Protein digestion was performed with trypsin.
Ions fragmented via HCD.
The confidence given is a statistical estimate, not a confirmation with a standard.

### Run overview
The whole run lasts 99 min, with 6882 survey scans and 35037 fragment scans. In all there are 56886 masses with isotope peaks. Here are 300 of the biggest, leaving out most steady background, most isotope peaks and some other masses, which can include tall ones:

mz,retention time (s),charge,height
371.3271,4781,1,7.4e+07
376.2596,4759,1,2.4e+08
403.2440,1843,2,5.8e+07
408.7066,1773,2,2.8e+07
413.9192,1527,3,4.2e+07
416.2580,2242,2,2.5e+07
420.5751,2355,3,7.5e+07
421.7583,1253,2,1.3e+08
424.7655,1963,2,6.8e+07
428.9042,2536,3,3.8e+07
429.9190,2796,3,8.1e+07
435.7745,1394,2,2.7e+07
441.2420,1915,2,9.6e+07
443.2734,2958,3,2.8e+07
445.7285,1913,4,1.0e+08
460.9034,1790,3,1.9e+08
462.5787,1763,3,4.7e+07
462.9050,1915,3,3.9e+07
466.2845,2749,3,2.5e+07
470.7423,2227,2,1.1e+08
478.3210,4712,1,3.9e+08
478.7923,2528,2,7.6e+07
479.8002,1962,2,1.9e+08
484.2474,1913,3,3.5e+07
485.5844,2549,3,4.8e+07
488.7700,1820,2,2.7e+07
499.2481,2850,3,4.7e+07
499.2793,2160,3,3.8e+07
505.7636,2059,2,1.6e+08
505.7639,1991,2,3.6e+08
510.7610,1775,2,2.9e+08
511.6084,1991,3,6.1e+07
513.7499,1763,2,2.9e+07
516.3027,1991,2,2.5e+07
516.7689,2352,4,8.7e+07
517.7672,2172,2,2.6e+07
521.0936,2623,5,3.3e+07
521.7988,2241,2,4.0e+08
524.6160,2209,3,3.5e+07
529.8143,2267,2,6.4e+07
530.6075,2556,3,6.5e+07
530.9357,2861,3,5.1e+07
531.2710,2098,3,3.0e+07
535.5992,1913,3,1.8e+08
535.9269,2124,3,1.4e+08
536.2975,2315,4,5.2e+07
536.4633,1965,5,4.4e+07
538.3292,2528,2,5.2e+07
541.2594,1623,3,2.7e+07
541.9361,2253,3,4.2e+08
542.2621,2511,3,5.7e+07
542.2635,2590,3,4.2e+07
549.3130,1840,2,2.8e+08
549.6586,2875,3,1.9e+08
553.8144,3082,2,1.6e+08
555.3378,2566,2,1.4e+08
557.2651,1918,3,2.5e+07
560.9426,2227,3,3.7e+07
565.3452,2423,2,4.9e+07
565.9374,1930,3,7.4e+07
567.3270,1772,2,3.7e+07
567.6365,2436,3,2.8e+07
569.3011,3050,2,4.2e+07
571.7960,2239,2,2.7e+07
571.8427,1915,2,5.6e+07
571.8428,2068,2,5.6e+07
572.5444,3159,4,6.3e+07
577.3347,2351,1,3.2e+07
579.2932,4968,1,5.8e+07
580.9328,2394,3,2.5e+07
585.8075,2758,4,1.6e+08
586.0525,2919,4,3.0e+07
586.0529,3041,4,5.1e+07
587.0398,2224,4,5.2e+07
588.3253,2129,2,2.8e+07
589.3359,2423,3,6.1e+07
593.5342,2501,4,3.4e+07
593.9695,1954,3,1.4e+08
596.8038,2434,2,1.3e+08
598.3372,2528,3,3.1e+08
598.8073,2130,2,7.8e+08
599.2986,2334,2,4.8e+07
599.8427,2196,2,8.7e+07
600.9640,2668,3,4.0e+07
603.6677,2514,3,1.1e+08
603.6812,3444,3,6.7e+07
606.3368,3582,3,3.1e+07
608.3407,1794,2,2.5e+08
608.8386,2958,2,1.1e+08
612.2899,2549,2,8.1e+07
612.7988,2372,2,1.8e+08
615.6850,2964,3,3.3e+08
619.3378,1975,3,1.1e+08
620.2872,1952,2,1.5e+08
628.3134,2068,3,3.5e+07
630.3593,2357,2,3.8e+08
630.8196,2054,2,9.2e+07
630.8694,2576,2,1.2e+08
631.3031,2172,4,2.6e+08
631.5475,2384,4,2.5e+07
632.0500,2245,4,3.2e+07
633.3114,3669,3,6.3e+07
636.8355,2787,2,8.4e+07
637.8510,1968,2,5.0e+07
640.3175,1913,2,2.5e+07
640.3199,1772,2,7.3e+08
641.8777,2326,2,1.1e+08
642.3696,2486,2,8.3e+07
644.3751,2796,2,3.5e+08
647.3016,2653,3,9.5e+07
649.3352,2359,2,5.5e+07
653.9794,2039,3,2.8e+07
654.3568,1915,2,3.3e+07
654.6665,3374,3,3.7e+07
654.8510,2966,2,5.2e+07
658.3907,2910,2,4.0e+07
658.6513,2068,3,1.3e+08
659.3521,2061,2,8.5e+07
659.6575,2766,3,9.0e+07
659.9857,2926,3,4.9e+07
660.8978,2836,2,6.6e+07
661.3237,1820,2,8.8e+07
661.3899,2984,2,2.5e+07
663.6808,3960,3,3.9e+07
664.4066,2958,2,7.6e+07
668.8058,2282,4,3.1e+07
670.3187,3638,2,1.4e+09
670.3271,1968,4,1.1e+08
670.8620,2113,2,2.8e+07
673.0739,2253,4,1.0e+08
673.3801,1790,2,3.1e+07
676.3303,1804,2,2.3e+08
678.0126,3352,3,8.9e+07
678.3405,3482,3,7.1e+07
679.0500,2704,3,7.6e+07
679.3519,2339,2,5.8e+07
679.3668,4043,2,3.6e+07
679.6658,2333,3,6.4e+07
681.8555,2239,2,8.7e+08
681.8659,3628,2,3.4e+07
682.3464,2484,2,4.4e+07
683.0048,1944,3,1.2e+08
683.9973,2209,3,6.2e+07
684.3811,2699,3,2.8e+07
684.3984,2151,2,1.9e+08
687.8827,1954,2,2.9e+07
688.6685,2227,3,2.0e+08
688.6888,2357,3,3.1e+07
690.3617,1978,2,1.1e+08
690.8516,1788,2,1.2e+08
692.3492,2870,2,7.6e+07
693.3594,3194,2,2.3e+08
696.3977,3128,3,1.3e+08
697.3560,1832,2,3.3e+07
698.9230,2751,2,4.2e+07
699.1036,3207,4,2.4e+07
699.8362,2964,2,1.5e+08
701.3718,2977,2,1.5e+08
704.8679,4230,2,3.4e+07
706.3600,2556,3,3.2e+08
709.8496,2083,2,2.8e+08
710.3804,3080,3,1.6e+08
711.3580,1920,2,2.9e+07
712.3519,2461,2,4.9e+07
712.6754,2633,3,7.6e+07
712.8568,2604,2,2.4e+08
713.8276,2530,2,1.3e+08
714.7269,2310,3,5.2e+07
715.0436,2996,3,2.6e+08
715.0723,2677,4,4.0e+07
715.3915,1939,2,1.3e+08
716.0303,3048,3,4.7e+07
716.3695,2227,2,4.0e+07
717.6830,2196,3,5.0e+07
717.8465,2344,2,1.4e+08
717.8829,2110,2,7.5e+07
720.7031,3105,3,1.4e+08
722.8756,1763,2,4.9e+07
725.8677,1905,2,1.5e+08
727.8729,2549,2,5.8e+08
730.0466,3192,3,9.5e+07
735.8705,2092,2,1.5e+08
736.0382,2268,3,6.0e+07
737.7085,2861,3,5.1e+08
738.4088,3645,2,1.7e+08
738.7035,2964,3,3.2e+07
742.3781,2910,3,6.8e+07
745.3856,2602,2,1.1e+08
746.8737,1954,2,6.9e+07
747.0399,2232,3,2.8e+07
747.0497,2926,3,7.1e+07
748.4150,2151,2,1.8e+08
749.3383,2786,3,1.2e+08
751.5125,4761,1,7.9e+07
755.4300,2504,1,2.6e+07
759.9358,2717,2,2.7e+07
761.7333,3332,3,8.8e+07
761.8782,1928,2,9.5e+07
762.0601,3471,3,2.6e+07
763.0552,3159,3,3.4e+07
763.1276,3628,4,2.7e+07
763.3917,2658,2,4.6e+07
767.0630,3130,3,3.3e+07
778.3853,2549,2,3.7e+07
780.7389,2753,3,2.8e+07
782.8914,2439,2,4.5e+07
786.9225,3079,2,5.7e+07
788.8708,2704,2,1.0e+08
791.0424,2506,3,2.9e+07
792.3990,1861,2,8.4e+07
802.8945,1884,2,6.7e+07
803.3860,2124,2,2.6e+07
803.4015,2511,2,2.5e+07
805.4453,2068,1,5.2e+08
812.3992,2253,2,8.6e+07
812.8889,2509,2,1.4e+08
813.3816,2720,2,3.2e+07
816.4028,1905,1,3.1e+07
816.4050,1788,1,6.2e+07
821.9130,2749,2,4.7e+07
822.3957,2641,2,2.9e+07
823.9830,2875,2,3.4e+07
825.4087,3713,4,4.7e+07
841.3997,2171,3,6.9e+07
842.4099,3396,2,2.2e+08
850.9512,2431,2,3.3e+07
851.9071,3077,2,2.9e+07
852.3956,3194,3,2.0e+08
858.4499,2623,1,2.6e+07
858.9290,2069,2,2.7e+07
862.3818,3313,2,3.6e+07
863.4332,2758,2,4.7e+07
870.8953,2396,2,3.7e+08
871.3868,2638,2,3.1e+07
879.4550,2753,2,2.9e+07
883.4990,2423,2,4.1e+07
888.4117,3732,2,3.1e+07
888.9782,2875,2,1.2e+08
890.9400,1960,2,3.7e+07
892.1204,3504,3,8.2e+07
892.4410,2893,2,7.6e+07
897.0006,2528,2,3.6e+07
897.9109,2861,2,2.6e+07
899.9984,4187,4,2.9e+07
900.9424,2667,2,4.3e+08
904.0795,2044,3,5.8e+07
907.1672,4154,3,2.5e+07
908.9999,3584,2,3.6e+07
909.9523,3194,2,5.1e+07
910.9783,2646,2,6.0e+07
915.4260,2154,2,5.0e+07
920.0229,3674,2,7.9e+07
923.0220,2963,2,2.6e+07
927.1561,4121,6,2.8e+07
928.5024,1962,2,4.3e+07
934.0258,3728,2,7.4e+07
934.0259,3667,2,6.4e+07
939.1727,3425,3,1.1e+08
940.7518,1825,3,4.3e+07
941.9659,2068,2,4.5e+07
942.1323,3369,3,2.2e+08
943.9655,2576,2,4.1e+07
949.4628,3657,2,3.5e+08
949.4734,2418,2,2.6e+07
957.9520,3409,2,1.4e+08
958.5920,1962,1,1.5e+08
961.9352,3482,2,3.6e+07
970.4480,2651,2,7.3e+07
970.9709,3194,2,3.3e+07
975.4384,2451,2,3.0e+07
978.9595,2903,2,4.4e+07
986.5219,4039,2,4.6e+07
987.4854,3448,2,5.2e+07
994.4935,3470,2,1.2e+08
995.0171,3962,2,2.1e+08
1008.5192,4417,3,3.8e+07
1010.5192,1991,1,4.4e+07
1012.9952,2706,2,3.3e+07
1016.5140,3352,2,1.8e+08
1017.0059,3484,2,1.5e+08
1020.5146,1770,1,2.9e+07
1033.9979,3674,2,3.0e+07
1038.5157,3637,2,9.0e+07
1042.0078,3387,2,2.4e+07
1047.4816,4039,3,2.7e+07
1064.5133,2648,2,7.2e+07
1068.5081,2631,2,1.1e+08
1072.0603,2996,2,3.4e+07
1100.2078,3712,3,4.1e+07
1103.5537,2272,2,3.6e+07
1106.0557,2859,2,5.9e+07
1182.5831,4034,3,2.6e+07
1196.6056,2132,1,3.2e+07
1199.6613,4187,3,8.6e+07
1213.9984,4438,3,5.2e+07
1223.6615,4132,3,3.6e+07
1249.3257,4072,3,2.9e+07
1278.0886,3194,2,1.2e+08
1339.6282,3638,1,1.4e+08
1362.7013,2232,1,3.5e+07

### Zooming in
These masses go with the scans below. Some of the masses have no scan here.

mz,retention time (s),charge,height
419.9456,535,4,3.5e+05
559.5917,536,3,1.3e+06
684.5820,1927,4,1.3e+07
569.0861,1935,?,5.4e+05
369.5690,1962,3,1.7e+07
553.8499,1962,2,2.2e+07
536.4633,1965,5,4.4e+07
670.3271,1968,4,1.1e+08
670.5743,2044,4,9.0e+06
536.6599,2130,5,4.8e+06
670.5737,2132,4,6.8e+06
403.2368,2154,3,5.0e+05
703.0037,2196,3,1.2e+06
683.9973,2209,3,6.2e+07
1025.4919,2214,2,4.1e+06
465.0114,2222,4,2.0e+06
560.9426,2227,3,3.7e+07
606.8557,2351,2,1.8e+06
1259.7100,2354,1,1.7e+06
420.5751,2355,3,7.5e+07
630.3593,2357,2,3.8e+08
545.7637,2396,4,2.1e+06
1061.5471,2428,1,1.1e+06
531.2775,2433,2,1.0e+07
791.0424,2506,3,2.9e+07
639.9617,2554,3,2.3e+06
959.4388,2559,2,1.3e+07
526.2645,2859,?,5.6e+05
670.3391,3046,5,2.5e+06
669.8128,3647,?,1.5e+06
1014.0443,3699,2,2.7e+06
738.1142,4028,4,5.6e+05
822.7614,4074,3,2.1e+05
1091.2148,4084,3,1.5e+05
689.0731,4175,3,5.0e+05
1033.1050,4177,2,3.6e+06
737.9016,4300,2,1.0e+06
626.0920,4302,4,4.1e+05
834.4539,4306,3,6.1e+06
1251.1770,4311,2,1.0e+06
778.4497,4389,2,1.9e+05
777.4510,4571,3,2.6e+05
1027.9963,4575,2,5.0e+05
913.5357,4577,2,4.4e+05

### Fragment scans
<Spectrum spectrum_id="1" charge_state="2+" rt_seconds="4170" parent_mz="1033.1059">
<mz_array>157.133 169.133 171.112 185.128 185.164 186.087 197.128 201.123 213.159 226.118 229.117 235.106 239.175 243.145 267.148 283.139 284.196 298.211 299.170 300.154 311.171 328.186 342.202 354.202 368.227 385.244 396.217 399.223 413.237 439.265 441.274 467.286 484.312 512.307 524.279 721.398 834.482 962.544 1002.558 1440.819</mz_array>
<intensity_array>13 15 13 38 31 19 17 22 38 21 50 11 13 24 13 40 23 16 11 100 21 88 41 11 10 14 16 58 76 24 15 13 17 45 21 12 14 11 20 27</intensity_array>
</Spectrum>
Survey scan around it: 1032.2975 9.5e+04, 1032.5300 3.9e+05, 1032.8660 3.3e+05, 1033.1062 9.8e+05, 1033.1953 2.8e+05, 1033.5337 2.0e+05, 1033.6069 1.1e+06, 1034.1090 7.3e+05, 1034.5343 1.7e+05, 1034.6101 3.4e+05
Peptide matches:
* VLDLAIPVNKPGQLQSFLL, 90%
What each peak is: a_2 185.164, b_2 213.159, PGQ internal 283.139, LAI internal 298.211, GQL internal 299.170, DLA internal 300.154, PVN internal 311.171, b_3 328.186, LDL internal 342.202, LDLA internal 413.237, PVNK internal 439.265, b_4 441.274, a_5 484.312, b_5 512.307, PGQLQ internal 524.279, y_9 1002.558, y_13 1440.819

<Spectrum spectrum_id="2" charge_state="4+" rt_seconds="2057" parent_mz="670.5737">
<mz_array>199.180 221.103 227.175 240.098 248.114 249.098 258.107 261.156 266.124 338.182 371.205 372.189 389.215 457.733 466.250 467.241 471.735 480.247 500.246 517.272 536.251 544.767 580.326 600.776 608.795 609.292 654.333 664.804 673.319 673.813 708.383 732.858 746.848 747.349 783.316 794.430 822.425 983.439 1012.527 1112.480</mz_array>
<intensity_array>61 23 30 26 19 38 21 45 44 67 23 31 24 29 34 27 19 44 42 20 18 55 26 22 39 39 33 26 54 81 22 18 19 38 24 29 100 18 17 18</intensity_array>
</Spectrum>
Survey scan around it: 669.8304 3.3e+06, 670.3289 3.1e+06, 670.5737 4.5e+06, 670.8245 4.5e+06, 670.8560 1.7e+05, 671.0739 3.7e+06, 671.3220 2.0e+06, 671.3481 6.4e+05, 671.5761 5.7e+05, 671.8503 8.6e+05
Peptide matches:
* RFYLAGNHEQEFLQ(+0.98)YQHQQGGK, 35%
* RFYLAGNHEQEFLQYQ(+0.98)HQQGGK, 30%
* RFYLAGNHEQ(+0.98)EFLQYQHQQGGK, 25%
* RFYLAGNHEQEFLQYQHQQGGK picked at isotope +1, 5%
What each peak is, taking the likeliest candidate: EQ-H2O internal 240.098, EQ internal 258.107, y_3 261.156, QH internal 266.124, y_4-H2O 371.205, y_4-NH3 372.189, y_4 389.215, b_3 467.241, b_8-NH3^2+ 471.735, b_8^2+ 480.247, y_5-NH3 500.246, y_5 517.272, b_9-NH3^2+ 536.251, b_9^2+ 544.767, b_4 580.326, b_10^2+ 608.795, b_10^2+ iso1 609.292, y_6 654.333, b_11-NH3^2+ 664.804, b_11^2+ 673.319, b_6 708.383, b_12^2+ 746.848, a_7 794.430, b_7 822.425

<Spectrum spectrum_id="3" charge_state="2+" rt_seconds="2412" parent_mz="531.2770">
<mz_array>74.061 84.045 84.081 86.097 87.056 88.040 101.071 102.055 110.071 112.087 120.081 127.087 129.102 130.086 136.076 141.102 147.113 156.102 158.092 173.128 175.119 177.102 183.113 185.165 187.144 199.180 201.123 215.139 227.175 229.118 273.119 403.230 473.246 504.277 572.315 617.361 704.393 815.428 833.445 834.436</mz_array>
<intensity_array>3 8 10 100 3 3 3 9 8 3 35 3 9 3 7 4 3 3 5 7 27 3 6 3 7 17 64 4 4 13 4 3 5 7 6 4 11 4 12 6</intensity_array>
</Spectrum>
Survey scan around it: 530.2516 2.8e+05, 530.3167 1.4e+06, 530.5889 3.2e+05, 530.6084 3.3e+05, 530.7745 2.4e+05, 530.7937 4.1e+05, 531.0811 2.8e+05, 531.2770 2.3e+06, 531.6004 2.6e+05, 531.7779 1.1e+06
Peptide matches:
* DLESLTLDR, 99%
What each peak is: imm T 74.061, imm E-H2O 84.045, imm L/I 86.097, a_1 88.040, imm E 102.055, imm R-NH3 112.087, y_1-NH3 158.092, y_1 175.119, LT-CO internal 187.144, a_2 201.123, LT internal 215.139, b_2 229.118, y_2-NH3 273.119, y_3 403.230, y_4 504.277, y_5 617.361, y_6 704.393, y_7-H2O 815.428

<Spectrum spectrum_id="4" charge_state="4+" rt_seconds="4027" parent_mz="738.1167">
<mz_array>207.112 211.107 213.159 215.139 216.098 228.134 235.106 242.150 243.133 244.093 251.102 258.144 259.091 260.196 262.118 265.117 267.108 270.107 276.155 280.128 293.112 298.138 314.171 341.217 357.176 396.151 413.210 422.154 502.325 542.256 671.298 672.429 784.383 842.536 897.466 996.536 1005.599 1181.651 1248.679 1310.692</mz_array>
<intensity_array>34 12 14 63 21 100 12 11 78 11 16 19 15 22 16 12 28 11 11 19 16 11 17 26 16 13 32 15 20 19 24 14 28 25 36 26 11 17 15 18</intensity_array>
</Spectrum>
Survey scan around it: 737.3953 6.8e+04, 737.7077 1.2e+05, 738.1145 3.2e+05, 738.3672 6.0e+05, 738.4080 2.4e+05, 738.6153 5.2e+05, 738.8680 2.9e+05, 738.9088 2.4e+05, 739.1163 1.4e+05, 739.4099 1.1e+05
Peptide matches:
* NILEASFNTDYEEIEK(+57.02)VLLEEHEK, 40%
What each peak is: y_3^2+ 207.112, b_2-NH3 211.107, VL internal 213.159, LE-CO internal 215.139, NT internal 216.098, b_2 228.134, SF internal 235.106, LE internal 243.133, y_2-H2O 258.144, EE internal 259.091, FN internal 262.118, YE-CO internal 265.117, EH internal 267.108, y_2 276.155, YE internal 293.112, LEA internal 314.171, b_3 341.217, EEH internal 396.151, y_3 413.210, YEE internal 422.154, y_4 542.256, y_5 671.298, y_6 784.383, y_7 897.466, y_8 996.536, y_9 1181.651, y_10 1310.692

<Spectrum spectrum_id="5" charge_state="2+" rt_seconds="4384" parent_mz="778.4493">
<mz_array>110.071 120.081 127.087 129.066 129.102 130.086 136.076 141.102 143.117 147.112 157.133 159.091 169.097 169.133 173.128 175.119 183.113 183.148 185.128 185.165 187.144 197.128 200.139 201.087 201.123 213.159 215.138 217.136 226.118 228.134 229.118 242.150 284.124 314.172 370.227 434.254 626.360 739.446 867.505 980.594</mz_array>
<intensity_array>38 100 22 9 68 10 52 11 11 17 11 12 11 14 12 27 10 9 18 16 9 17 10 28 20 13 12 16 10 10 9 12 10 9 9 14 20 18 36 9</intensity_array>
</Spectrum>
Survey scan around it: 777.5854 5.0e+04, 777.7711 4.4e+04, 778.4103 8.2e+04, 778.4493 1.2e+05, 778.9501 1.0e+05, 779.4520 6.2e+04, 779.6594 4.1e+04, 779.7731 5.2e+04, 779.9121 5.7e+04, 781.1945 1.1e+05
Peptide matches:
* KGAALNAIQIAEMLL, 90%
What each peak is: b_2-NH3 169.097, b_8^2+ 370.227, b_9^2+ 434.254, b_7 626.360, b_8 739.446, b_9 867.505, b_10 980.594

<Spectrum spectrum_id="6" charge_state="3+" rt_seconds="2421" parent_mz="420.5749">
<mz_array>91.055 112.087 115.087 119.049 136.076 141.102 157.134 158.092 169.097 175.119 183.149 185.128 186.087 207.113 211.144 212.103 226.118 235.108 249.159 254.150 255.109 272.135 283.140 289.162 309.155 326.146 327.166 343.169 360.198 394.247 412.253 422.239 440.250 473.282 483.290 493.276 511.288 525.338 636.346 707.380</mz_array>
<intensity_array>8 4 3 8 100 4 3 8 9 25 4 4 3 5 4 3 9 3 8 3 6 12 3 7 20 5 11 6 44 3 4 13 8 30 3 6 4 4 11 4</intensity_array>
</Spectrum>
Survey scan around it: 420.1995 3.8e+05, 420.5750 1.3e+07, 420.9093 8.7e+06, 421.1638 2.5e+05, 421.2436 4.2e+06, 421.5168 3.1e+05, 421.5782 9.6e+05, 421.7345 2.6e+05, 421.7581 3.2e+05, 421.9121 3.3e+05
Peptide matches:
* LPAGTIAYLANR, 99%
What each peak is: imm R-NH3 112.087, imm Y 136.076, PA-CO internal 141.102, IA-CO internal 157.134, y_1-NH3 158.092, PA internal 169.097, y_1 175.119, a_2 183.149, IA internal 185.128, AN internal 186.087, AY-CO internal 207.113, b_2 211.144, PAG internal 226.118, AY internal 235.108, y_2-NH3 272.135, y_2 289.162, PAGT internal 327.166, y_3-NH3 343.169, y_3 360.198, a_5 412.253, b_5-H2O 422.239, b_5 440.250, y_4 473.282, PAGTIA internal 511.288, y_5 636.346, y_6 707.380

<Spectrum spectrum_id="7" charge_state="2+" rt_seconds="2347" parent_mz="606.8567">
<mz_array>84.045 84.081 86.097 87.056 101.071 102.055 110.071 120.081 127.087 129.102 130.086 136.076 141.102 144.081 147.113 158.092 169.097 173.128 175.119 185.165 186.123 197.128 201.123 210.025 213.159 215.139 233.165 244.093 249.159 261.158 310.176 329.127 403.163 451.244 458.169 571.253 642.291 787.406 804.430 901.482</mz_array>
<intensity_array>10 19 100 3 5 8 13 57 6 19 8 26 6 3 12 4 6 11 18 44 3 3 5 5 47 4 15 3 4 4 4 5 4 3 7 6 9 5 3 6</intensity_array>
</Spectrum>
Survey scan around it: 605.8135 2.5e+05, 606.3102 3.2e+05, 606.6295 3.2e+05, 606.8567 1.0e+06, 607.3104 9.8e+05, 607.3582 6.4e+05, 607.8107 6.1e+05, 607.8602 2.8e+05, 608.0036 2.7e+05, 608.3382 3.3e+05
Peptide matches:
* VLVPAC(+57.02)ELAIK, 90%
What each peak is: imm E-H2O 84.045, imm K-NH3 84.081, imm L/I 86.097, imm E 102.055, y_1-H2O 129.102, y_1-NH3 130.086, PA-CO internal 141.102, y_1 147.113, PA internal 169.097, a_2 185.165, VP internal 197.128, b_2 213.159, PAC(+57.02) internal 329.127, C(+57.02)EL internal 403.163, y_8^2+ 451.244, PAC(+57.02)E internal 458.169, PAC(+57.02)EL internal 571.253, PAC(+57.02)ELA internal 642.291, y_7-NH3 787.406, y_7 804.430, y_8 901.482

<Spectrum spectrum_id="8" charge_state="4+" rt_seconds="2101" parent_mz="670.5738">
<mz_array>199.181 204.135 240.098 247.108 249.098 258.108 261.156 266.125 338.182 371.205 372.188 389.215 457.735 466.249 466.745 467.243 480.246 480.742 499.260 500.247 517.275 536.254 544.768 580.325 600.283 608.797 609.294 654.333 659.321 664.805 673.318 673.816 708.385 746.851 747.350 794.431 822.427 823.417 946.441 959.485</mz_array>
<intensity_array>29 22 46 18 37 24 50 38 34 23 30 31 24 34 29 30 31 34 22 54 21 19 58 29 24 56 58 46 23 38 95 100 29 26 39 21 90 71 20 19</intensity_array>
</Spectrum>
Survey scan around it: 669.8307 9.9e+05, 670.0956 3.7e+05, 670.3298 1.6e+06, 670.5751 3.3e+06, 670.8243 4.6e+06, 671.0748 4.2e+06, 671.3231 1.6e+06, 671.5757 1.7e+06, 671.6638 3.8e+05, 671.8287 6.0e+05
Peptide matches:
* RFYLAGNHEQEFLQYQ(+0.98)HQQGGK, 90%
* RFYLAGNHEQEFLQ(+0.98)YQHQQGGK, 5%
What each peak is, taking the likeliest candidate: y_2 204.135, EQ-H2O internal 240.098, EQ internal 258.108, y_3 261.156, HQ internal 266.125, y_4-H2O 371.205, y_4-NH3 372.188, y_4 389.215, b_3 467.243, b_8^2+ 480.246, y_5-NH3 500.247, y_5 517.275, b_9-NH3^2+ 536.254, b_9^2+ 544.768, b_4 580.325, b_10-NH3^2+ 600.283, b_10^2+ 608.797, b_10^2+ iso1 609.294, y_6 654.333, y_11-NH3^2+ 659.321, b_11-NH3^2+ 664.805, b_11^2+ 673.318, b_11^2+ iso1 673.816, b_6 708.385, b_12^2+ 746.851, b_12^2+ iso1 747.350, a_7 794.431, b_7 822.427, y_8 946.441, b_8 959.485

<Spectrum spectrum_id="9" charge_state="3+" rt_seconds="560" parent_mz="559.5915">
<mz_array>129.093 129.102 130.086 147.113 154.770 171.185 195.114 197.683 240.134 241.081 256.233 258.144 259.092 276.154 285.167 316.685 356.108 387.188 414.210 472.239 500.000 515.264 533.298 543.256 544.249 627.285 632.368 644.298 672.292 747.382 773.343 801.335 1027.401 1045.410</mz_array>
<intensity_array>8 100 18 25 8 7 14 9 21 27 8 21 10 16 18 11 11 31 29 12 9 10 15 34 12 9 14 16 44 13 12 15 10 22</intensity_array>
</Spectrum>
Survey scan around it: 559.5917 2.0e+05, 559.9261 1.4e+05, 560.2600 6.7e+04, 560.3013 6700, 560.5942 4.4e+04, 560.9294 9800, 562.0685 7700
Peptide matches:
* RQEEEEEDVKEEK, 99%
What each peak is: y_1-H2O 129.102, y_1-NH3 130.086, y_1 147.113, EE-H2O internal 241.081, y_2-H2O 258.144, EE internal 259.092, y_2 276.154, b_2 285.167, y_5^2+ 316.685, y_3-H2O 387.188, b_3 414.210, EDVK internal 472.239, y_4 533.298, b_4 543.256, y_5 632.368, a_5 644.298, b_5 672.292, y_6 747.382, a_6 773.343, b_6 801.335, b_8-H2O 1027.401, b_8 1045.410

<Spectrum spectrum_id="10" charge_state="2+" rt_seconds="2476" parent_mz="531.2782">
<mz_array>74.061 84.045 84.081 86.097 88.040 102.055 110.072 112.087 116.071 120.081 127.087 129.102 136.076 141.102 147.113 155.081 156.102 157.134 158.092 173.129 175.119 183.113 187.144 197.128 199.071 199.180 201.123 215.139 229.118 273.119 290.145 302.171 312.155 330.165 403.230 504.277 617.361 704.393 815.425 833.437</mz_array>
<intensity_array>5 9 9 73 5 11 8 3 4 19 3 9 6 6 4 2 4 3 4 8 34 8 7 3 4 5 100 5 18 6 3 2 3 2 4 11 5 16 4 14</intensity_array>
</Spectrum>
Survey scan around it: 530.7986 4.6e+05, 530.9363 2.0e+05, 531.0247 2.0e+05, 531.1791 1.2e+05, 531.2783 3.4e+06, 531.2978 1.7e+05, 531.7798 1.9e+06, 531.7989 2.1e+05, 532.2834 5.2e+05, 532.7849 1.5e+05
The same precursor as scan 3. Recurring here: scan 3's b_2, y_1, y_3, y_4, y_5 and y_6.
Peptide matches:
* DLESLTLDR, 99%
What each peak is: imm T 74.061, imm E-H2O 84.045, imm L/I 86.097, a_1 88.040, imm E 102.055, imm R-NH3 112.087, y_1-NH3 158.092, y_1 175.119, LT-CO internal 187.144, LT-H2O internal 197.128, a_2 201.123, LT internal 215.139, b_2 229.118, y_2-NH3 273.119, y_2 290.145, SLT internal 302.171, a_3 330.165, y_3 403.230, y_4 504.277, y_5 617.361, y_6 704.393, y_7-H2O 815.425, y_7 833.437

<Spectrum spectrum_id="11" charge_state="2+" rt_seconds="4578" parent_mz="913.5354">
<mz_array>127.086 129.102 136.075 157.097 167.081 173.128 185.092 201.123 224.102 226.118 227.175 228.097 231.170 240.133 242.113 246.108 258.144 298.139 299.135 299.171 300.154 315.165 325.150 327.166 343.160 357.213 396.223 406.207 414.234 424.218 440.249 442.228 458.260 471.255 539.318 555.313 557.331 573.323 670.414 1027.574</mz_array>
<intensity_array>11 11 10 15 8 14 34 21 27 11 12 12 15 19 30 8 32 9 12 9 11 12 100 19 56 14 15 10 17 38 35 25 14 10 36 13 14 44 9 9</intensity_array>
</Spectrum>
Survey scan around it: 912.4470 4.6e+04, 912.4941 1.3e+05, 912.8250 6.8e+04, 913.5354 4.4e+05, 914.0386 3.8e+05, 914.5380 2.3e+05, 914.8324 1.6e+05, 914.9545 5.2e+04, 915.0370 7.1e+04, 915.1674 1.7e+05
Peptide matches:
* SGIVTVIK(+43.01)DALIPSGTVI, 30%
* SGIVTVIK(+43.01)DALLPSGTVI, 10%
What each peak is, taking the likeliest candidate: PSG-H2O internal 224.102, SGT-H2O internal 228.097, y_2 231.170, b_3-H2O 240.133, PSG internal 242.113, SGT internal 246.108, b_3 258.144, DAL internal 300.154, PSGT internal 343.160, b_4 357.213, b_5-H2O 440.249, PSGTV internal 442.228, b_5 458.260, IK(+43.01)DA internal 471.255, b_6-H2O 539.318, y_6-H2O 555.313, b_6 557.331, y_6 573.323, b_7 670.414, b_10 1027.574

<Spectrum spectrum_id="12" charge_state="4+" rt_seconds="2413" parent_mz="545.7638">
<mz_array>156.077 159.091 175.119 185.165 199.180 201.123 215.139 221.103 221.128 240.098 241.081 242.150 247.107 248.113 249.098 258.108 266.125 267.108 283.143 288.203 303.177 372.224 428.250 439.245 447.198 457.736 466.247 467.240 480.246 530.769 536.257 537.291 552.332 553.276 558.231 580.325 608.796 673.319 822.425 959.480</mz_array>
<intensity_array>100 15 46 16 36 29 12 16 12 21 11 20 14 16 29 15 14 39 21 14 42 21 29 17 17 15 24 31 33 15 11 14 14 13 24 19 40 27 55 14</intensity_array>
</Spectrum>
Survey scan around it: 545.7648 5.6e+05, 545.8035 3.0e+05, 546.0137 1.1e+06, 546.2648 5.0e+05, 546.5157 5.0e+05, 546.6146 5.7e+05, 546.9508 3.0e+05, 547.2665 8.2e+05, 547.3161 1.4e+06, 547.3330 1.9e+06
Relative to scan 8, the neutral mass is about 499.24 Da lighter. Shared peaks include scan 8's b_3, b_4, b_7, b_8, b_8^2+, b_10^2+ and b_11^2+. Moved by the same mass: that scan's y_8 to 447.198 (y_3 here).
Peptide matches:
* RFYLAGNHEQEFLQYQH, 99%
What each peak is: y_1 156.077, EQ-H2O internal 240.098, LQ internal 242.150, EQ internal 258.108, y_2-H2O 266.125, y_2-NH3 267.108, a_3 439.245, y_3 447.198, b_3 467.240, b_8^2+ 480.246, b_9-NH3^2+ 536.257, a_4 552.332, y_4-NH3 558.231, b_4 580.325, b_10^2+ 608.796, b_11^2+ 673.319, b_7 822.425, b_8 959.480

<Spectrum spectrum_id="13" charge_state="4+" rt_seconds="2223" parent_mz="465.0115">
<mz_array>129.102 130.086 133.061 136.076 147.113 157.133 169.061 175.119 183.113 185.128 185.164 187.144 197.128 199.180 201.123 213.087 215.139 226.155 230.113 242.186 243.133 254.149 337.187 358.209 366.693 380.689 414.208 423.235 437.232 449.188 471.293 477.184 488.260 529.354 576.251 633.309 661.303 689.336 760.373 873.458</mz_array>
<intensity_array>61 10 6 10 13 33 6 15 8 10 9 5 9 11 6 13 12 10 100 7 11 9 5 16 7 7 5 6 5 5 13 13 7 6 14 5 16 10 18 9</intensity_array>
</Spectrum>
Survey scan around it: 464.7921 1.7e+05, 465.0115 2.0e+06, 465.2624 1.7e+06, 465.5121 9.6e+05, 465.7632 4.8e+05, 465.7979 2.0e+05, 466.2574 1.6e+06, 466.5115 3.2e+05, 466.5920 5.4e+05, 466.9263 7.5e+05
Peptide matches:
* ALSDHHVILEGTLLKPN, 95%
What each peak is: y_1 133.061, a_2 157.133, LS-H2O internal 183.113, b_2 185.128, TL-CO internal 187.144, TL-H2O internal 197.128, LS internal 201.123, y_2-NH3 213.087, TL internal 215.139, KP internal 226.155, y_2 230.113, LK internal 242.186, LE internal 243.133, b_3-H2O 254.149, y_3 358.209, b_7^2+ 380.689, b_8^2+ 437.232, y_4 471.293, SDHH internal 477.184, a_6 633.309, b_6 661.303, b_7 760.373, b_8 873.458

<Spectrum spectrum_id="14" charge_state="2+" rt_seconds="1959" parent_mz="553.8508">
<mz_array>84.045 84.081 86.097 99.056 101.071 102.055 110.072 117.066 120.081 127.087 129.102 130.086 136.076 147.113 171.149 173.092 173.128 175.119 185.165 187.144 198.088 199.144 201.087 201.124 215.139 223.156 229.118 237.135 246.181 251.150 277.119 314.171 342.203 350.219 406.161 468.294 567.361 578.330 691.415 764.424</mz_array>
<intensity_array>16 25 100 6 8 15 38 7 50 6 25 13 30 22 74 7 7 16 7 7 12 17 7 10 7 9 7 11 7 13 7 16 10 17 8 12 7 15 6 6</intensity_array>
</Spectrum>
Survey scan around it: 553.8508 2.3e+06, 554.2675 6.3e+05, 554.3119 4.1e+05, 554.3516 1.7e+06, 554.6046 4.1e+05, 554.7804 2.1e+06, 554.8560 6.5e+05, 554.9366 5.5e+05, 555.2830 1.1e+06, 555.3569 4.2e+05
Peptide matches:
* VVDLIVHIAK, 99%
What each peak is: imm K-NH3 84.081, imm L/I 86.097, imm H 110.072, y_1-H2O 129.102, y_1-NH3 130.086, y_1 147.113, a_2 171.149, b_2 199.144, y_2-NH3 201.124, HI-CO internal 223.156, DL internal 229.118, VH internal 237.135, HI internal 251.150, b_3 314.171, DLI internal 342.203, IVH internal 350.219, y_4 468.294, y_5 567.361

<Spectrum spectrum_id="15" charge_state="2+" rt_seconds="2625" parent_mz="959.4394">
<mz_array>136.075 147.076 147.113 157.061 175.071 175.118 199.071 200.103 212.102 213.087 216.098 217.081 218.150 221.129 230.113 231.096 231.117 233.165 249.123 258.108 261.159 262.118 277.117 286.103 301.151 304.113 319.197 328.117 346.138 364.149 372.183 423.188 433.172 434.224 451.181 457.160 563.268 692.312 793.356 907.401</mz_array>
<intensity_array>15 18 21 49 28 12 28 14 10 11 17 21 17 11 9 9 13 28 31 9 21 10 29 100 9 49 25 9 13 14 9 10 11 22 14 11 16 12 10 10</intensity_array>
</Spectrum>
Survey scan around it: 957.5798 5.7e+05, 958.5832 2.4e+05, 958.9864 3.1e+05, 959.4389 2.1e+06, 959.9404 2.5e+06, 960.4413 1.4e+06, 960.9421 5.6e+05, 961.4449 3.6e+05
Peptide matches:
* SSEFLAQTFNTEEDTAK, 99%
What each peak is: a_2 147.076, y_1 147.113, b_2-H2O 157.061, b_2 175.071, SE-H2O internal 199.071, AQ internal 200.103, QT-H2O internal 212.102, TE-H2O internal 213.087, NT internal 216.098, SE internal 217.081, y_2 218.150, TF-CO internal 221.129, QT internal 230.113, TE internal 231.096, FL-CO internal 233.165, TF internal 249.123, FL internal 261.159, FN internal 262.118, EF internal 277.117, b_3-H2O 286.103, AQT internal 301.151, b_3 304.113, y_3 319.197, SEF-H2O internal 346.138, SEF internal 364.149, a_4 423.188, b_4-H2O 433.172, y_4 434.224, b_4 451.181, y_5 563.268, y_6 692.312, y_7 793.356, y_8 907.401

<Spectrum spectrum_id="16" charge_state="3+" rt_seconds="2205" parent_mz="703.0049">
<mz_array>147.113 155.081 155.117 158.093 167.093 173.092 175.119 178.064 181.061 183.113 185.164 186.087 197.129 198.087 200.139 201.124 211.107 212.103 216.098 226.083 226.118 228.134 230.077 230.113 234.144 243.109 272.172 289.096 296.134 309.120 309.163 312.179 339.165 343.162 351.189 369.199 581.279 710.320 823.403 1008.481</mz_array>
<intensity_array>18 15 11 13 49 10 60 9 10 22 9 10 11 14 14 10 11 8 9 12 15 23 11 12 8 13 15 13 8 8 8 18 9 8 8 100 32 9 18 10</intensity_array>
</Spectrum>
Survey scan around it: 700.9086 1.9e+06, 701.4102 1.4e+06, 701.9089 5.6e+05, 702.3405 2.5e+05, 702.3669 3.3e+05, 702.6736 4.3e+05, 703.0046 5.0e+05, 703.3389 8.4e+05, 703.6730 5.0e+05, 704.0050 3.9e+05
Peptide matches:
* LNQC(+57.02)QLDNINALEPDH(+57.02)R, 40%
What each peak is: y_1-NH3 158.093, y_1 175.119, NA internal 186.087, a_2 200.139, b_2-NH3 211.107, b_2 228.134, DN internal 230.077, NQ internal 243.109, QC(+57.02) internal 289.096, b_3-NH3 339.165, LDN internal 343.162, y_2-H2O 351.189, y_2 369.199, y_4 581.279, y_5 710.320, y_6 823.403, y_8 1008.481

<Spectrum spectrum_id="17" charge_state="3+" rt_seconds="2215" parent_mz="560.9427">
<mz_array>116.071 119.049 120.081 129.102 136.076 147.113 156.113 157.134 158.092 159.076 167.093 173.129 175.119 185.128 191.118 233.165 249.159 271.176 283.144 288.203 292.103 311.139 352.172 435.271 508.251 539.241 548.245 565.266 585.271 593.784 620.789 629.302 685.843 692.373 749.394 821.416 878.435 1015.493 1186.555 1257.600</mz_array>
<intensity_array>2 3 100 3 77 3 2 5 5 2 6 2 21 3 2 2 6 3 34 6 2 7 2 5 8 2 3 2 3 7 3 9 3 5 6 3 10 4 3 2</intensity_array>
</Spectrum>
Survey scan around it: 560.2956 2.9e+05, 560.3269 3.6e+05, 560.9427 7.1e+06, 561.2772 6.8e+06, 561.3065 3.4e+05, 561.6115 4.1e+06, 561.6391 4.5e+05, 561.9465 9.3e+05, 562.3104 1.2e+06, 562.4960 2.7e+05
Peptide matches:
* QRNLGSM(+15.99)EQADFLR, 90%
What each peak is: imm F 120.081, y_1-NH3 158.092, y_1 175.119, y_2-NH3 271.176, y_2 288.203, y_3 435.271, y_9-NH3^2+ 548.245, y_10^2+ 585.271, y_6 749.394, y_7 878.435

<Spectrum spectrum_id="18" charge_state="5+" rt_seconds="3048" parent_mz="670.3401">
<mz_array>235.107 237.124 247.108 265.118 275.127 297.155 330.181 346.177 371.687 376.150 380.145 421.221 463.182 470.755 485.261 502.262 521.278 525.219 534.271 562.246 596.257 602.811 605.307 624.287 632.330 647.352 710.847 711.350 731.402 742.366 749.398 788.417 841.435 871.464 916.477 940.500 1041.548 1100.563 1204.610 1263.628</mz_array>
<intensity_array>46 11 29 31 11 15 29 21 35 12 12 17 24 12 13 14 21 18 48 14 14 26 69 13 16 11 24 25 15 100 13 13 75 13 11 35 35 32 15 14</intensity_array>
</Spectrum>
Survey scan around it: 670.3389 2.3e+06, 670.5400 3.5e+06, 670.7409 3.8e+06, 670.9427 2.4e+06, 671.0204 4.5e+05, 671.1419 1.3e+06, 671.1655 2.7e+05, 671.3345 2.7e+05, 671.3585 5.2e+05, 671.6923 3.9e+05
Peptide matches:
* FSIK(+57.02)GQPVHHFVGTSTFSEYTVVHAGC(+57.02)VAK, 10%
* FSIKGQPVH(+57.02)HFVGTSTFSEYTVVHAGC(+57.02)VAK, 10%
* FSIKGQPVHH(+57.02)FVGTSTFSEYTVVHAGC(+57.02)VAK, 10%
What each peak is, taking the likeliest candidate: b_2 235.107, YT-CO internal 237.124, YT-H2O internal 247.108, YT internal 265.118, HH internal 275.127, b_3-H2O 330.181, y_7^2+ 371.687, SEY internal 380.145, y_8^2+ 421.221, y_9^2+ 470.755, y_10^2+ 521.278, y_5 534.271, y_11^2+ 602.811, y_6 605.307, y_13^2+ 710.847, y_13^2+ iso1 711.350, y_7 742.366, y_8 841.435, y_9 940.500, y_10 1041.548, y_11 1204.610

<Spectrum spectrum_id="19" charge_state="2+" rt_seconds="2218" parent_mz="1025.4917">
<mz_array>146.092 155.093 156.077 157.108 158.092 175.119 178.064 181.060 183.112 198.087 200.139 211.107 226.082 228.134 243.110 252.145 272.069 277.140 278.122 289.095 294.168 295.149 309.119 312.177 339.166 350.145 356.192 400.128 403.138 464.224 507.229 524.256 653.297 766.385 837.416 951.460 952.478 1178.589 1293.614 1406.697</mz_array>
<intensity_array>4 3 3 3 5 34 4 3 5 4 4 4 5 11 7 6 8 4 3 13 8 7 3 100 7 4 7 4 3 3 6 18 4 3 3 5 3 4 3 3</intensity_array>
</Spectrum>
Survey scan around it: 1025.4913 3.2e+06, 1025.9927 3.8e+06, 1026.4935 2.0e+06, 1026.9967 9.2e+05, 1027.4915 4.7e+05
Peptide matches:
* LNQC(+57.02)QLDNINALEPDHR, 99%
What each peak is: y_1-H2O 157.108, y_1-NH3 158.092, y_1 175.119, a_2 200.139, b_2-NH3 211.107, b_2 228.134, NQ internal 243.110, QC(+57.02) internal 289.095, y_2-H2O 294.168, y_2-NH3 295.149, y_2 312.177, b_3-NH3 339.166, PDH internal 350.145, b_3 356.192, NQC(+57.02) internal 403.138, y_4-NH3 507.229, y_4 524.256, y_5 653.297, y_6 766.385, y_7 837.416, y_8 951.460, y_10 1178.589, y_11 1293.614, y_12 1406.697

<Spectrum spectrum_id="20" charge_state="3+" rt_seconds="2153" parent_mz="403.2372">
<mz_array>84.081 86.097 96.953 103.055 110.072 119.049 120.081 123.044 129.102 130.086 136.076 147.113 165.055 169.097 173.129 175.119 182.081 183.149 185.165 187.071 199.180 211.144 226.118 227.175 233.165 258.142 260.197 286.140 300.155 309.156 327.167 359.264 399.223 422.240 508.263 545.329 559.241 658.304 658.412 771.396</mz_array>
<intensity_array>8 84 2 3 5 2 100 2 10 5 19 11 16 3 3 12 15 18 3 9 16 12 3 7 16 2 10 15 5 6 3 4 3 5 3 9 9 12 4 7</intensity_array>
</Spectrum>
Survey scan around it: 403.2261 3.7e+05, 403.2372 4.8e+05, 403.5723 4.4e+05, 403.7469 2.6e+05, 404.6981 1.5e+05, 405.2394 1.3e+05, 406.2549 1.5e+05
Peptide matches:
* LLLPLVSC(+57.02)HR, 99%
What each peak is: imm L/I 86.097, imm H 110.072, y_1 175.119, a_2 199.180, b_2 227.175, y_4 559.241, y_5 658.304, y_6 771.396

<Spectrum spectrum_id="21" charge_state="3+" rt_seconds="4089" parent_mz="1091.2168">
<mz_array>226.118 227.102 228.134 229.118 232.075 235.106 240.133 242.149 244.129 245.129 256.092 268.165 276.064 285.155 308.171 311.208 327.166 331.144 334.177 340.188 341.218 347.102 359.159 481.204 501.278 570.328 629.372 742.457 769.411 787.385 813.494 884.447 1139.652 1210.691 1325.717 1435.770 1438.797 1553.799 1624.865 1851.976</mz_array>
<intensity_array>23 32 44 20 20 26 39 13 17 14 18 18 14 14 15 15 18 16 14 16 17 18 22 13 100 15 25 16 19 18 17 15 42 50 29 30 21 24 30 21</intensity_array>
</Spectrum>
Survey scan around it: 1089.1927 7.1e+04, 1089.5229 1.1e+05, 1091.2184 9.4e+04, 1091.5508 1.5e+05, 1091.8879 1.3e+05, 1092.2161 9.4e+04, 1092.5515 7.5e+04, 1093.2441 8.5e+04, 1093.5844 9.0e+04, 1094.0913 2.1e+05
Peptide matches:
* SGVDC(+57.02)ALSC(+57.02)GLWLNLADLDAPTQALKPTQR picked at isotope +1, 90%
What each peak is: b_3-H2O 226.118, LN internal 228.134, DL internal 229.118, C(+57.02)A internal 232.075, b_3 244.129, DC(+57.02) internal 276.064, PTQ internal 327.166, C(+57.02)GL internal 331.144, LNL internal 341.218, DC(+57.02)A internal 347.102, b_4 359.159, y_4 501.278, y_10^2+ 570.328, y_5 629.372, y_6 742.457, y_7 813.494, y_10 1139.652, y_11 1210.691, y_12 1325.717, y_13 1438.797, y_15 1624.865, y_17 1851.976

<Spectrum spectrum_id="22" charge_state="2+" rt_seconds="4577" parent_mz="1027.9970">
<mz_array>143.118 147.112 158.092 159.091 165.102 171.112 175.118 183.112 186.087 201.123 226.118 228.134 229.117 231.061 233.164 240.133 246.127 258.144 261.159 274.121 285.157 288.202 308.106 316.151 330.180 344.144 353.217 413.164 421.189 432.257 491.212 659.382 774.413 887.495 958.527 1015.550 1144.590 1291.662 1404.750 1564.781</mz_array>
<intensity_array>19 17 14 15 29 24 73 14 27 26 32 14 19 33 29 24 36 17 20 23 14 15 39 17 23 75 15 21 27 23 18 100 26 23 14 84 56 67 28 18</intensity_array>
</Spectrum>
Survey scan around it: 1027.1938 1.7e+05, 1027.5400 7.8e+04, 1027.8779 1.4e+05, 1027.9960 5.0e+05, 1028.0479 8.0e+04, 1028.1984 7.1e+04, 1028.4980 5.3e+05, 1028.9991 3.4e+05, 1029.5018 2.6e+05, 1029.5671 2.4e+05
Peptide matches:
* DDIFC(+57.02)LFEGALDNLGSLR, 99%
What each peak is: LG-CO internal 143.118, y_1-NH3 158.092, LG internal 171.112, y_1 175.118, SL-H2O internal 183.112, SL internal 201.123, NL internal 228.134, DI internal 229.117, b_2 231.061, IF-CO internal 233.164, LGS-H2O internal 240.133, C(+57.02)L-CO internal 246.127, LGS internal 258.144, IF internal 261.159, C(+57.02)L internal 274.121, NLG internal 285.157, y_2 288.202, FC(+57.02) internal 308.106, a_3 316.151, b_3 344.144, IFC(+57.02) internal 421.189, y_4 432.257, b_4 491.212, y_6 659.382, y_7 774.413, y_8 887.495, y_9 958.527, y_10 1015.550, y_11 1144.590, y_12 1291.662, y_13 1404.750, y_14 1564.781

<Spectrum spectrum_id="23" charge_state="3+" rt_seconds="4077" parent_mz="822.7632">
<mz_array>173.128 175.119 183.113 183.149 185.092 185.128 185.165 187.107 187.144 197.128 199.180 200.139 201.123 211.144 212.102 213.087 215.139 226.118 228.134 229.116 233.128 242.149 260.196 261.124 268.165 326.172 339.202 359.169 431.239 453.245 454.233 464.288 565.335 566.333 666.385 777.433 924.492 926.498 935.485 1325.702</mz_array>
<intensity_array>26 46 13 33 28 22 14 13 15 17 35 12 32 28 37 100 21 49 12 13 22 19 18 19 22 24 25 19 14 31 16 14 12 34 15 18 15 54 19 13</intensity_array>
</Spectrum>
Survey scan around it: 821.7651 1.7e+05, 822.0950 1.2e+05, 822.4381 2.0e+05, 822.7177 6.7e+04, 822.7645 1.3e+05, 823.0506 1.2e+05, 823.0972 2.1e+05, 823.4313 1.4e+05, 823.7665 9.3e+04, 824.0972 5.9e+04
Peptide matches:
* IPQLNPNFYPDIQPYTTGFLK, 99%
What each peak is: a_2 183.149, b_2 211.144, y_2 260.196, PDI internal 326.172, b_3 339.202, PNF internal 359.169, PQLN internal 453.245, PDIQ internal 454.233, y_4 464.288, y_5 565.335, b_5 566.333, y_6 666.385, b_7 777.433, b_8 924.492, y_8 926.498

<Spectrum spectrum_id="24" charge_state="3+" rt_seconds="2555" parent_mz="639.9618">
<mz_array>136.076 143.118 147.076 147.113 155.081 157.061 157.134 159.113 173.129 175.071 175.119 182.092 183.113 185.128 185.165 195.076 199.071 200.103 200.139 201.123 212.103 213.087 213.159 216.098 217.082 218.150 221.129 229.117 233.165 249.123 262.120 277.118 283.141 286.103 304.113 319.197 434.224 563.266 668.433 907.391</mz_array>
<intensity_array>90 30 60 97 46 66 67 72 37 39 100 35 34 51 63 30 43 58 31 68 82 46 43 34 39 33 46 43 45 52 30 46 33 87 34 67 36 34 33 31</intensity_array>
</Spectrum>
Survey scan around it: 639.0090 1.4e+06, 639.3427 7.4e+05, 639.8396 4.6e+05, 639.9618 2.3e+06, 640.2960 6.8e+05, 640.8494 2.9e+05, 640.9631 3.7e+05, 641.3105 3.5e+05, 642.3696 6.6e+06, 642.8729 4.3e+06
The same neutral mass as scan 15, in a different charge state. The peaks in common include scan 15's b_2, b_3, y_1, y_2, y_3, y_4, y_5 and y_8.
Peptide matches:
* SSEFLAQTFNTEEDTAK, 99%
What each peak is: a_2 147.076, y_1 147.113, b_2-H2O 157.061, b_2 175.071, y_2-H2O 200.139, y_2-NH3 201.123, y_2 218.150, b_3-H2O 286.103, b_3 304.113, y_3 319.197, y_4 434.224, y_5 563.266, y_8 907.391

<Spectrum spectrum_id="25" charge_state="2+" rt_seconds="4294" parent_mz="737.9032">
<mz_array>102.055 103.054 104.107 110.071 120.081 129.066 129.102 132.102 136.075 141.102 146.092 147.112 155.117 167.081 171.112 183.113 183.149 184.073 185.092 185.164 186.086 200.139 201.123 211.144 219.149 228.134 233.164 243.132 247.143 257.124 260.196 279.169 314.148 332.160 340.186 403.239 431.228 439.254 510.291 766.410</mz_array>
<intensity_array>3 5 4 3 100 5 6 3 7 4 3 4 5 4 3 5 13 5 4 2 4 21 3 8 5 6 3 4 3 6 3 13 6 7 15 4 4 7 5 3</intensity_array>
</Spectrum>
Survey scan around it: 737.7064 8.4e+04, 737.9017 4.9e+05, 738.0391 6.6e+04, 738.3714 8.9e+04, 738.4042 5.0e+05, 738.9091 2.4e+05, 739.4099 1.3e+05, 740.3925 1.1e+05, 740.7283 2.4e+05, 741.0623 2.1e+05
Peptide matches:
* AGQPIEVAPSFVFL, 50%
What each peak is: imm E 102.055, imm F 120.081, b_2 129.066, y_1 132.102, PS-H2O internal 167.081, VA internal 171.112, PI-CO internal 183.149, PS internal 185.092, GQ internal 186.086, PI internal 211.144, FV-CO internal 219.149, IE internal 243.132, FV internal 247.143, b_3 257.124, y_2 279.169, PSF-H2O internal 314.148, PSF internal 332.160, PIE internal 340.186, PSFV internal 431.228, PIEV internal 439.254, PIEVA internal 510.291, b_8 766.410

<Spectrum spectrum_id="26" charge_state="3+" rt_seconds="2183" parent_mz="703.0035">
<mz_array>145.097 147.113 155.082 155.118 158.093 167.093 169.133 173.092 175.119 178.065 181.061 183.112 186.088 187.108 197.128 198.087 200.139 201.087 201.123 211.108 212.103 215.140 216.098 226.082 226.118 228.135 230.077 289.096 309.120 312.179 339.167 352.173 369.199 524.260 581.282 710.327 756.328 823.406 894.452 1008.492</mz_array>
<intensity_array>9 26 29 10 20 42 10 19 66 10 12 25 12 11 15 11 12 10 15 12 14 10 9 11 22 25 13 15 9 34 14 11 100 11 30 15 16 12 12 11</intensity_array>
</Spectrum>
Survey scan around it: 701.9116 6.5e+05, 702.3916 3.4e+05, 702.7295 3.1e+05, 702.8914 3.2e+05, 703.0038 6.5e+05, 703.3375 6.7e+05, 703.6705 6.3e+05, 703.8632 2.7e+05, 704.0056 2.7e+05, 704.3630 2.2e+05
Against scan 19, this peptide measures about 57.02 Da heavier. Recurring here: that scan's b_2 and y_1. Moved by the same mass: scan 19's y_2 to 369.199, y_4 to 581.282, y_5 to 710.327, y_6 to 823.406, y_7 to 894.452.
Peptide matches:
* LNQC(+57.02)QLDNINALEPDH(+57.02)R, 70%
What each peak is: y_1-NH3 158.093, y_1 175.119, NA internal 186.088, a_2 200.139, b_2-NH3 211.108, b_2 228.135, DN internal 230.077, QC(+57.02) internal 289.096, b_3-NH3 339.167, y_2-NH3 352.173, y_2 369.199, y_4 581.282, y_5 710.327, y_6 823.406, y_7 894.452, y_8 1008.492

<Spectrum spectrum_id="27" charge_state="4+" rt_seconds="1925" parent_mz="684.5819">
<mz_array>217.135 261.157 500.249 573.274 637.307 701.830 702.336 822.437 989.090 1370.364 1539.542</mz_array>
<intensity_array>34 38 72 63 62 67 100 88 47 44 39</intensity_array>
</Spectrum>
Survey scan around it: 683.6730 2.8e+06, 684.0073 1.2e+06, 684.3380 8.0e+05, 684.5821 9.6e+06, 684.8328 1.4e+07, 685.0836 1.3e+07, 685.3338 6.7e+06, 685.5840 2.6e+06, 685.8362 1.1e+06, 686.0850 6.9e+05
Peptide matches:
* RFYLAGNH(+57.02)EQEFLQYQHQQGGK, 30%
* RFYLAGNHE(+57.02)QEFLQYQHQQGGK, 10%
What each peak is, taking the likeliest candidate: y_3 261.157, y_5-NH3 500.249, b_9^2+ 573.274, b_10^2+ 637.307, b_11^2+ 701.830, b_11^2+ iso1 702.336, b_7 822.437

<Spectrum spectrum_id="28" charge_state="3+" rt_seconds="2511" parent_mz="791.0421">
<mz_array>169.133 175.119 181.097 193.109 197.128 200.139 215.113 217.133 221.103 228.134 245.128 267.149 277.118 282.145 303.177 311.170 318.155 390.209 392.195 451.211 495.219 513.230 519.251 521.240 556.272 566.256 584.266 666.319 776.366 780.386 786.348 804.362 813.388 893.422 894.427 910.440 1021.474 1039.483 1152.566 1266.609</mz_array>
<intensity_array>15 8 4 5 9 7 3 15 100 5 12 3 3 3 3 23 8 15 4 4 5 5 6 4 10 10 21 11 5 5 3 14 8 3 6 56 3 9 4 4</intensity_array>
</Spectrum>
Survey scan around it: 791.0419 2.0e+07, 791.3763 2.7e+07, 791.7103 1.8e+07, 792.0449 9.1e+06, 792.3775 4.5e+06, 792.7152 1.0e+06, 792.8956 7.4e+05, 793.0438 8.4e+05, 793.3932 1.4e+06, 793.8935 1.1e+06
Peptide matches: unassigned

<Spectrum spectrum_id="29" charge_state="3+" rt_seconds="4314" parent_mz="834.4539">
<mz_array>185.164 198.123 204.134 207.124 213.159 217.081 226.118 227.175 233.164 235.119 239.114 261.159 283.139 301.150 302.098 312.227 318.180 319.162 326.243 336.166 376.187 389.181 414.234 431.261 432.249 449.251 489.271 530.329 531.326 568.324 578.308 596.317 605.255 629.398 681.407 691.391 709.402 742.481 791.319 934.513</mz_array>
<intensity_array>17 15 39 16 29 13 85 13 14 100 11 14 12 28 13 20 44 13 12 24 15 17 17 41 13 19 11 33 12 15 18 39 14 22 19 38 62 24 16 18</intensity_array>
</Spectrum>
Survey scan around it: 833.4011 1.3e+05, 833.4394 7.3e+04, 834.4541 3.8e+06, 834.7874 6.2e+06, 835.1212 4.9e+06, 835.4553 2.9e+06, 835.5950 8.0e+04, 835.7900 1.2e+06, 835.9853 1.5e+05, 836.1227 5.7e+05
Peptide matches:
* PHTLFLPQYTDADFILVVLNGK, 99%
What each peak is: LV-CO internal 185.164, PQ-CO internal 198.123, y_2 204.134, a_2 207.124, LV internal 213.159, TD internal 217.081, PQ internal 226.118, IL internal 227.175, LF-CO internal 233.164, b_2 235.119, HT internal 239.114, LF internal 261.159, y_3-NH3 301.150, DAD internal 302.098, LVV internal 312.227, y_3 318.180, ILV internal 326.243, b_3 336.166, DFI internal 376.187, PQY internal 389.181, y_4-NH3 414.234, y_4 431.261, b_4 449.251, DFIL internal 489.271, y_5 530.329, a_5 568.324, b_5-H2O 578.308, b_5 596.317, PQYTD internal 605.255, y_6 629.398, a_6 681.407, b_6-H2O 691.391, b_6 709.402, y_7 742.481, b_8 934.513

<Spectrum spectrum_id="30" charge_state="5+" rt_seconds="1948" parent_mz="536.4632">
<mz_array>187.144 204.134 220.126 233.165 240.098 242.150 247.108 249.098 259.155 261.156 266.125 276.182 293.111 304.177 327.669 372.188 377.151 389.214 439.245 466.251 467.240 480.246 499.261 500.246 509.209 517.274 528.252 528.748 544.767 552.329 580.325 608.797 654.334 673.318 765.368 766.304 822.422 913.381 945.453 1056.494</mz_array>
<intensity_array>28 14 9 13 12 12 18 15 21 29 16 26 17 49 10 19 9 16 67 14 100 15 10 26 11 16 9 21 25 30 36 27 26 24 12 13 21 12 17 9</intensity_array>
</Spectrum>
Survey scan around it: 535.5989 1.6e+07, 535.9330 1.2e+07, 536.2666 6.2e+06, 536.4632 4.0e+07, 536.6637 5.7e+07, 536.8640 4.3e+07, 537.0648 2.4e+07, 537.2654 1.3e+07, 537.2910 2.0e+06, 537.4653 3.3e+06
Against scan 8, this peptide measures about 0.99 Da lighter. Shared peaks include that scan's b_9^2+, b_10^2+, b_11^2+, y_2, y_3, y_4, y_5 and y_6. Moved by the same mass: that scan's y_8 to 945.453.
Peptide matches:
* RFYLAGNHEQEFLQYQHQQGGK, 99%
What each peak is: y_2 204.134, LQ internal 242.150, y_3 261.156, QH internal 266.125, a_2 276.182, b_2 304.177, y_6^2+ 327.669, y_4-NH3 372.188, y_4 389.214, a_3 439.245, b_3 467.240, b_8^2+ 480.246, y_5-NH3 500.246, NHEQ internal 509.209, y_5 517.274, y_9-NH3^2+ 528.748, b_9^2+ 544.767, a_4 552.329, b_4 580.325, b_10^2+ 608.797, y_6 654.334, b_11^2+ 673.318, y_7-NH3 765.368, b_7 822.422, y_8 945.453, y_9-NH3 1056.494

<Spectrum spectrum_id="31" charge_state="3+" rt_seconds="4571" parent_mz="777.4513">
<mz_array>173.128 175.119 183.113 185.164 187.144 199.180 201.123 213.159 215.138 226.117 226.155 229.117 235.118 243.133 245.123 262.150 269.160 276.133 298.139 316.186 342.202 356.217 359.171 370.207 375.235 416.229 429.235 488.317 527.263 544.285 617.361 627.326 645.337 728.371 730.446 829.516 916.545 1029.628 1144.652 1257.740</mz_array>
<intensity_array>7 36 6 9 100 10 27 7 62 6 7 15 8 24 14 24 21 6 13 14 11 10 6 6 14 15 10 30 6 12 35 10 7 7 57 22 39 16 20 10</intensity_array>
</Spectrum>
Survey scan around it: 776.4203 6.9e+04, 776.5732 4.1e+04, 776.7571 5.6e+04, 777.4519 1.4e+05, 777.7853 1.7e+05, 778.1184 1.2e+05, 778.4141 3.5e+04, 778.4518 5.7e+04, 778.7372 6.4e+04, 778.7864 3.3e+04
Peptide matches: none found

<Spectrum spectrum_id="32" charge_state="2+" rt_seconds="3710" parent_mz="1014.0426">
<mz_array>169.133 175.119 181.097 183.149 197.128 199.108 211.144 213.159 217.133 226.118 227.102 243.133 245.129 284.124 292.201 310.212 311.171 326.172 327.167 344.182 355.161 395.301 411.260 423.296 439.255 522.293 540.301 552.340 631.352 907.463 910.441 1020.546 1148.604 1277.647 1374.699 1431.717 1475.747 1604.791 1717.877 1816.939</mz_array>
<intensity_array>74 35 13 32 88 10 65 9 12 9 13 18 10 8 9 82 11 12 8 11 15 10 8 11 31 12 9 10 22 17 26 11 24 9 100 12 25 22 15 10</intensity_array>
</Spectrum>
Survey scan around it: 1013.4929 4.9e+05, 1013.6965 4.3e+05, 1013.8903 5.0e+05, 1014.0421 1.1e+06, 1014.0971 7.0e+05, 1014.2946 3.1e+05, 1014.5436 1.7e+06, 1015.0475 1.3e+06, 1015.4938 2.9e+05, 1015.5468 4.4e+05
Peptide matches: none found

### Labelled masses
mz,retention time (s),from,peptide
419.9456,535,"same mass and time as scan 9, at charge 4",RQEEEEEDVKEEK
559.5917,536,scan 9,RQEEEEEDVKEEK
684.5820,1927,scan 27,RFYLAGNH(+57.02)EQEFLQYQHQQGGK (only a guess)
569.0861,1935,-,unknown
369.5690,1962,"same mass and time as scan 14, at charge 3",VVDLIVHIAK
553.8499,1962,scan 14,VVDLIVHIAK
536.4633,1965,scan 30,RFYLAGNHEQEFLQYQHQQGGK
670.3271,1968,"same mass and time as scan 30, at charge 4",RFYLAGNHEQEFLQYQHQQGGK
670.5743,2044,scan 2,RFYLAGNHEQEFLQ(+0.98)YQHQQGGK (modification uncertain)
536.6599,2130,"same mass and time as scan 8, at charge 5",RFYLAGNHEQEFLQYQ(+0.98)HQQGGK (site uncertain)
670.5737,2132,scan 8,RFYLAGNHEQEFLQYQ(+0.98)HQQGGK (site uncertain)
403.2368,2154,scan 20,LLLPLVSC(+57.02)HR
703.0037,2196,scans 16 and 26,LNQC(+57.02)QLDNINALEPDH(+57.02)R (uncertain)
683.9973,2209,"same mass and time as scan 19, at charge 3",LNQC(+57.02)QLDNINALEPDHR
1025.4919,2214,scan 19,LNQC(+57.02)QLDNINALEPDHR
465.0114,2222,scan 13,ALSDHHVILEGTLLKPN
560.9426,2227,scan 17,QRNLGSM(+15.99)EQADFLR
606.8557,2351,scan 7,VLVPAC(+57.02)ELAIK
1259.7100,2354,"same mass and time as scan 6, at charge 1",LPAGTIAYLANR
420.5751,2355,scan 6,LPAGTIAYLANR
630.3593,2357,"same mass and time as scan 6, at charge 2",LPAGTIAYLANR
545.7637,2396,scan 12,RFYLAGNHEQEFLQYQH
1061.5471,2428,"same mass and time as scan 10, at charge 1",DLESLTLDR
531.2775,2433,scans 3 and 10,DLESLTLDR
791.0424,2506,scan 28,unknown
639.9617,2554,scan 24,SSEFLAQTFNTEEDTAK
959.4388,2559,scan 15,SSEFLAQTFNTEEDTAK
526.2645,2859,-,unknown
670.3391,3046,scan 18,FSIK(+57.02)GQPVHHFVGTSTFSEYTVVHAGC(+57.02)VAK (only a guess)
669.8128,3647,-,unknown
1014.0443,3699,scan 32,unknown
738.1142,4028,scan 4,NILEASFNTDYEEIEK(+57.02)VLLEEHEK (only a guess)
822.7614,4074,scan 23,IPQLNPNFYPDIQPYTTGFLK
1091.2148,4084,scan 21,SGVDC(+57.02)ALSC(+57.02)GLWLNLADLDAPTQALKPTQR picked at isotope +1
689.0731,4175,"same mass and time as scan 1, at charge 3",VLDLAIPVNKPGQLQSFLL
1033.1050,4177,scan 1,VLDLAIPVNKPGQLQSFLL
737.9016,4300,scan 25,AGQPIEVAPSFVFL (only a guess)
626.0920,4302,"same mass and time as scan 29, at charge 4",PHTLFLPQYTDADFILVVLNGK
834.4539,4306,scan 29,PHTLFLPQYTDADFILVVLNGK
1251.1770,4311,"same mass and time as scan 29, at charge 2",PHTLFLPQYTDADFILVVLNGK
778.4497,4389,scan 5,KGAALNAIQIAEMLL
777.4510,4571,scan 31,unknown
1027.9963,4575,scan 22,DDIFC(+57.02)LFEGALDNLGSLR
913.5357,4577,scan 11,SGIVTVIK(+43.01)DALIPSGTVI (only a guess)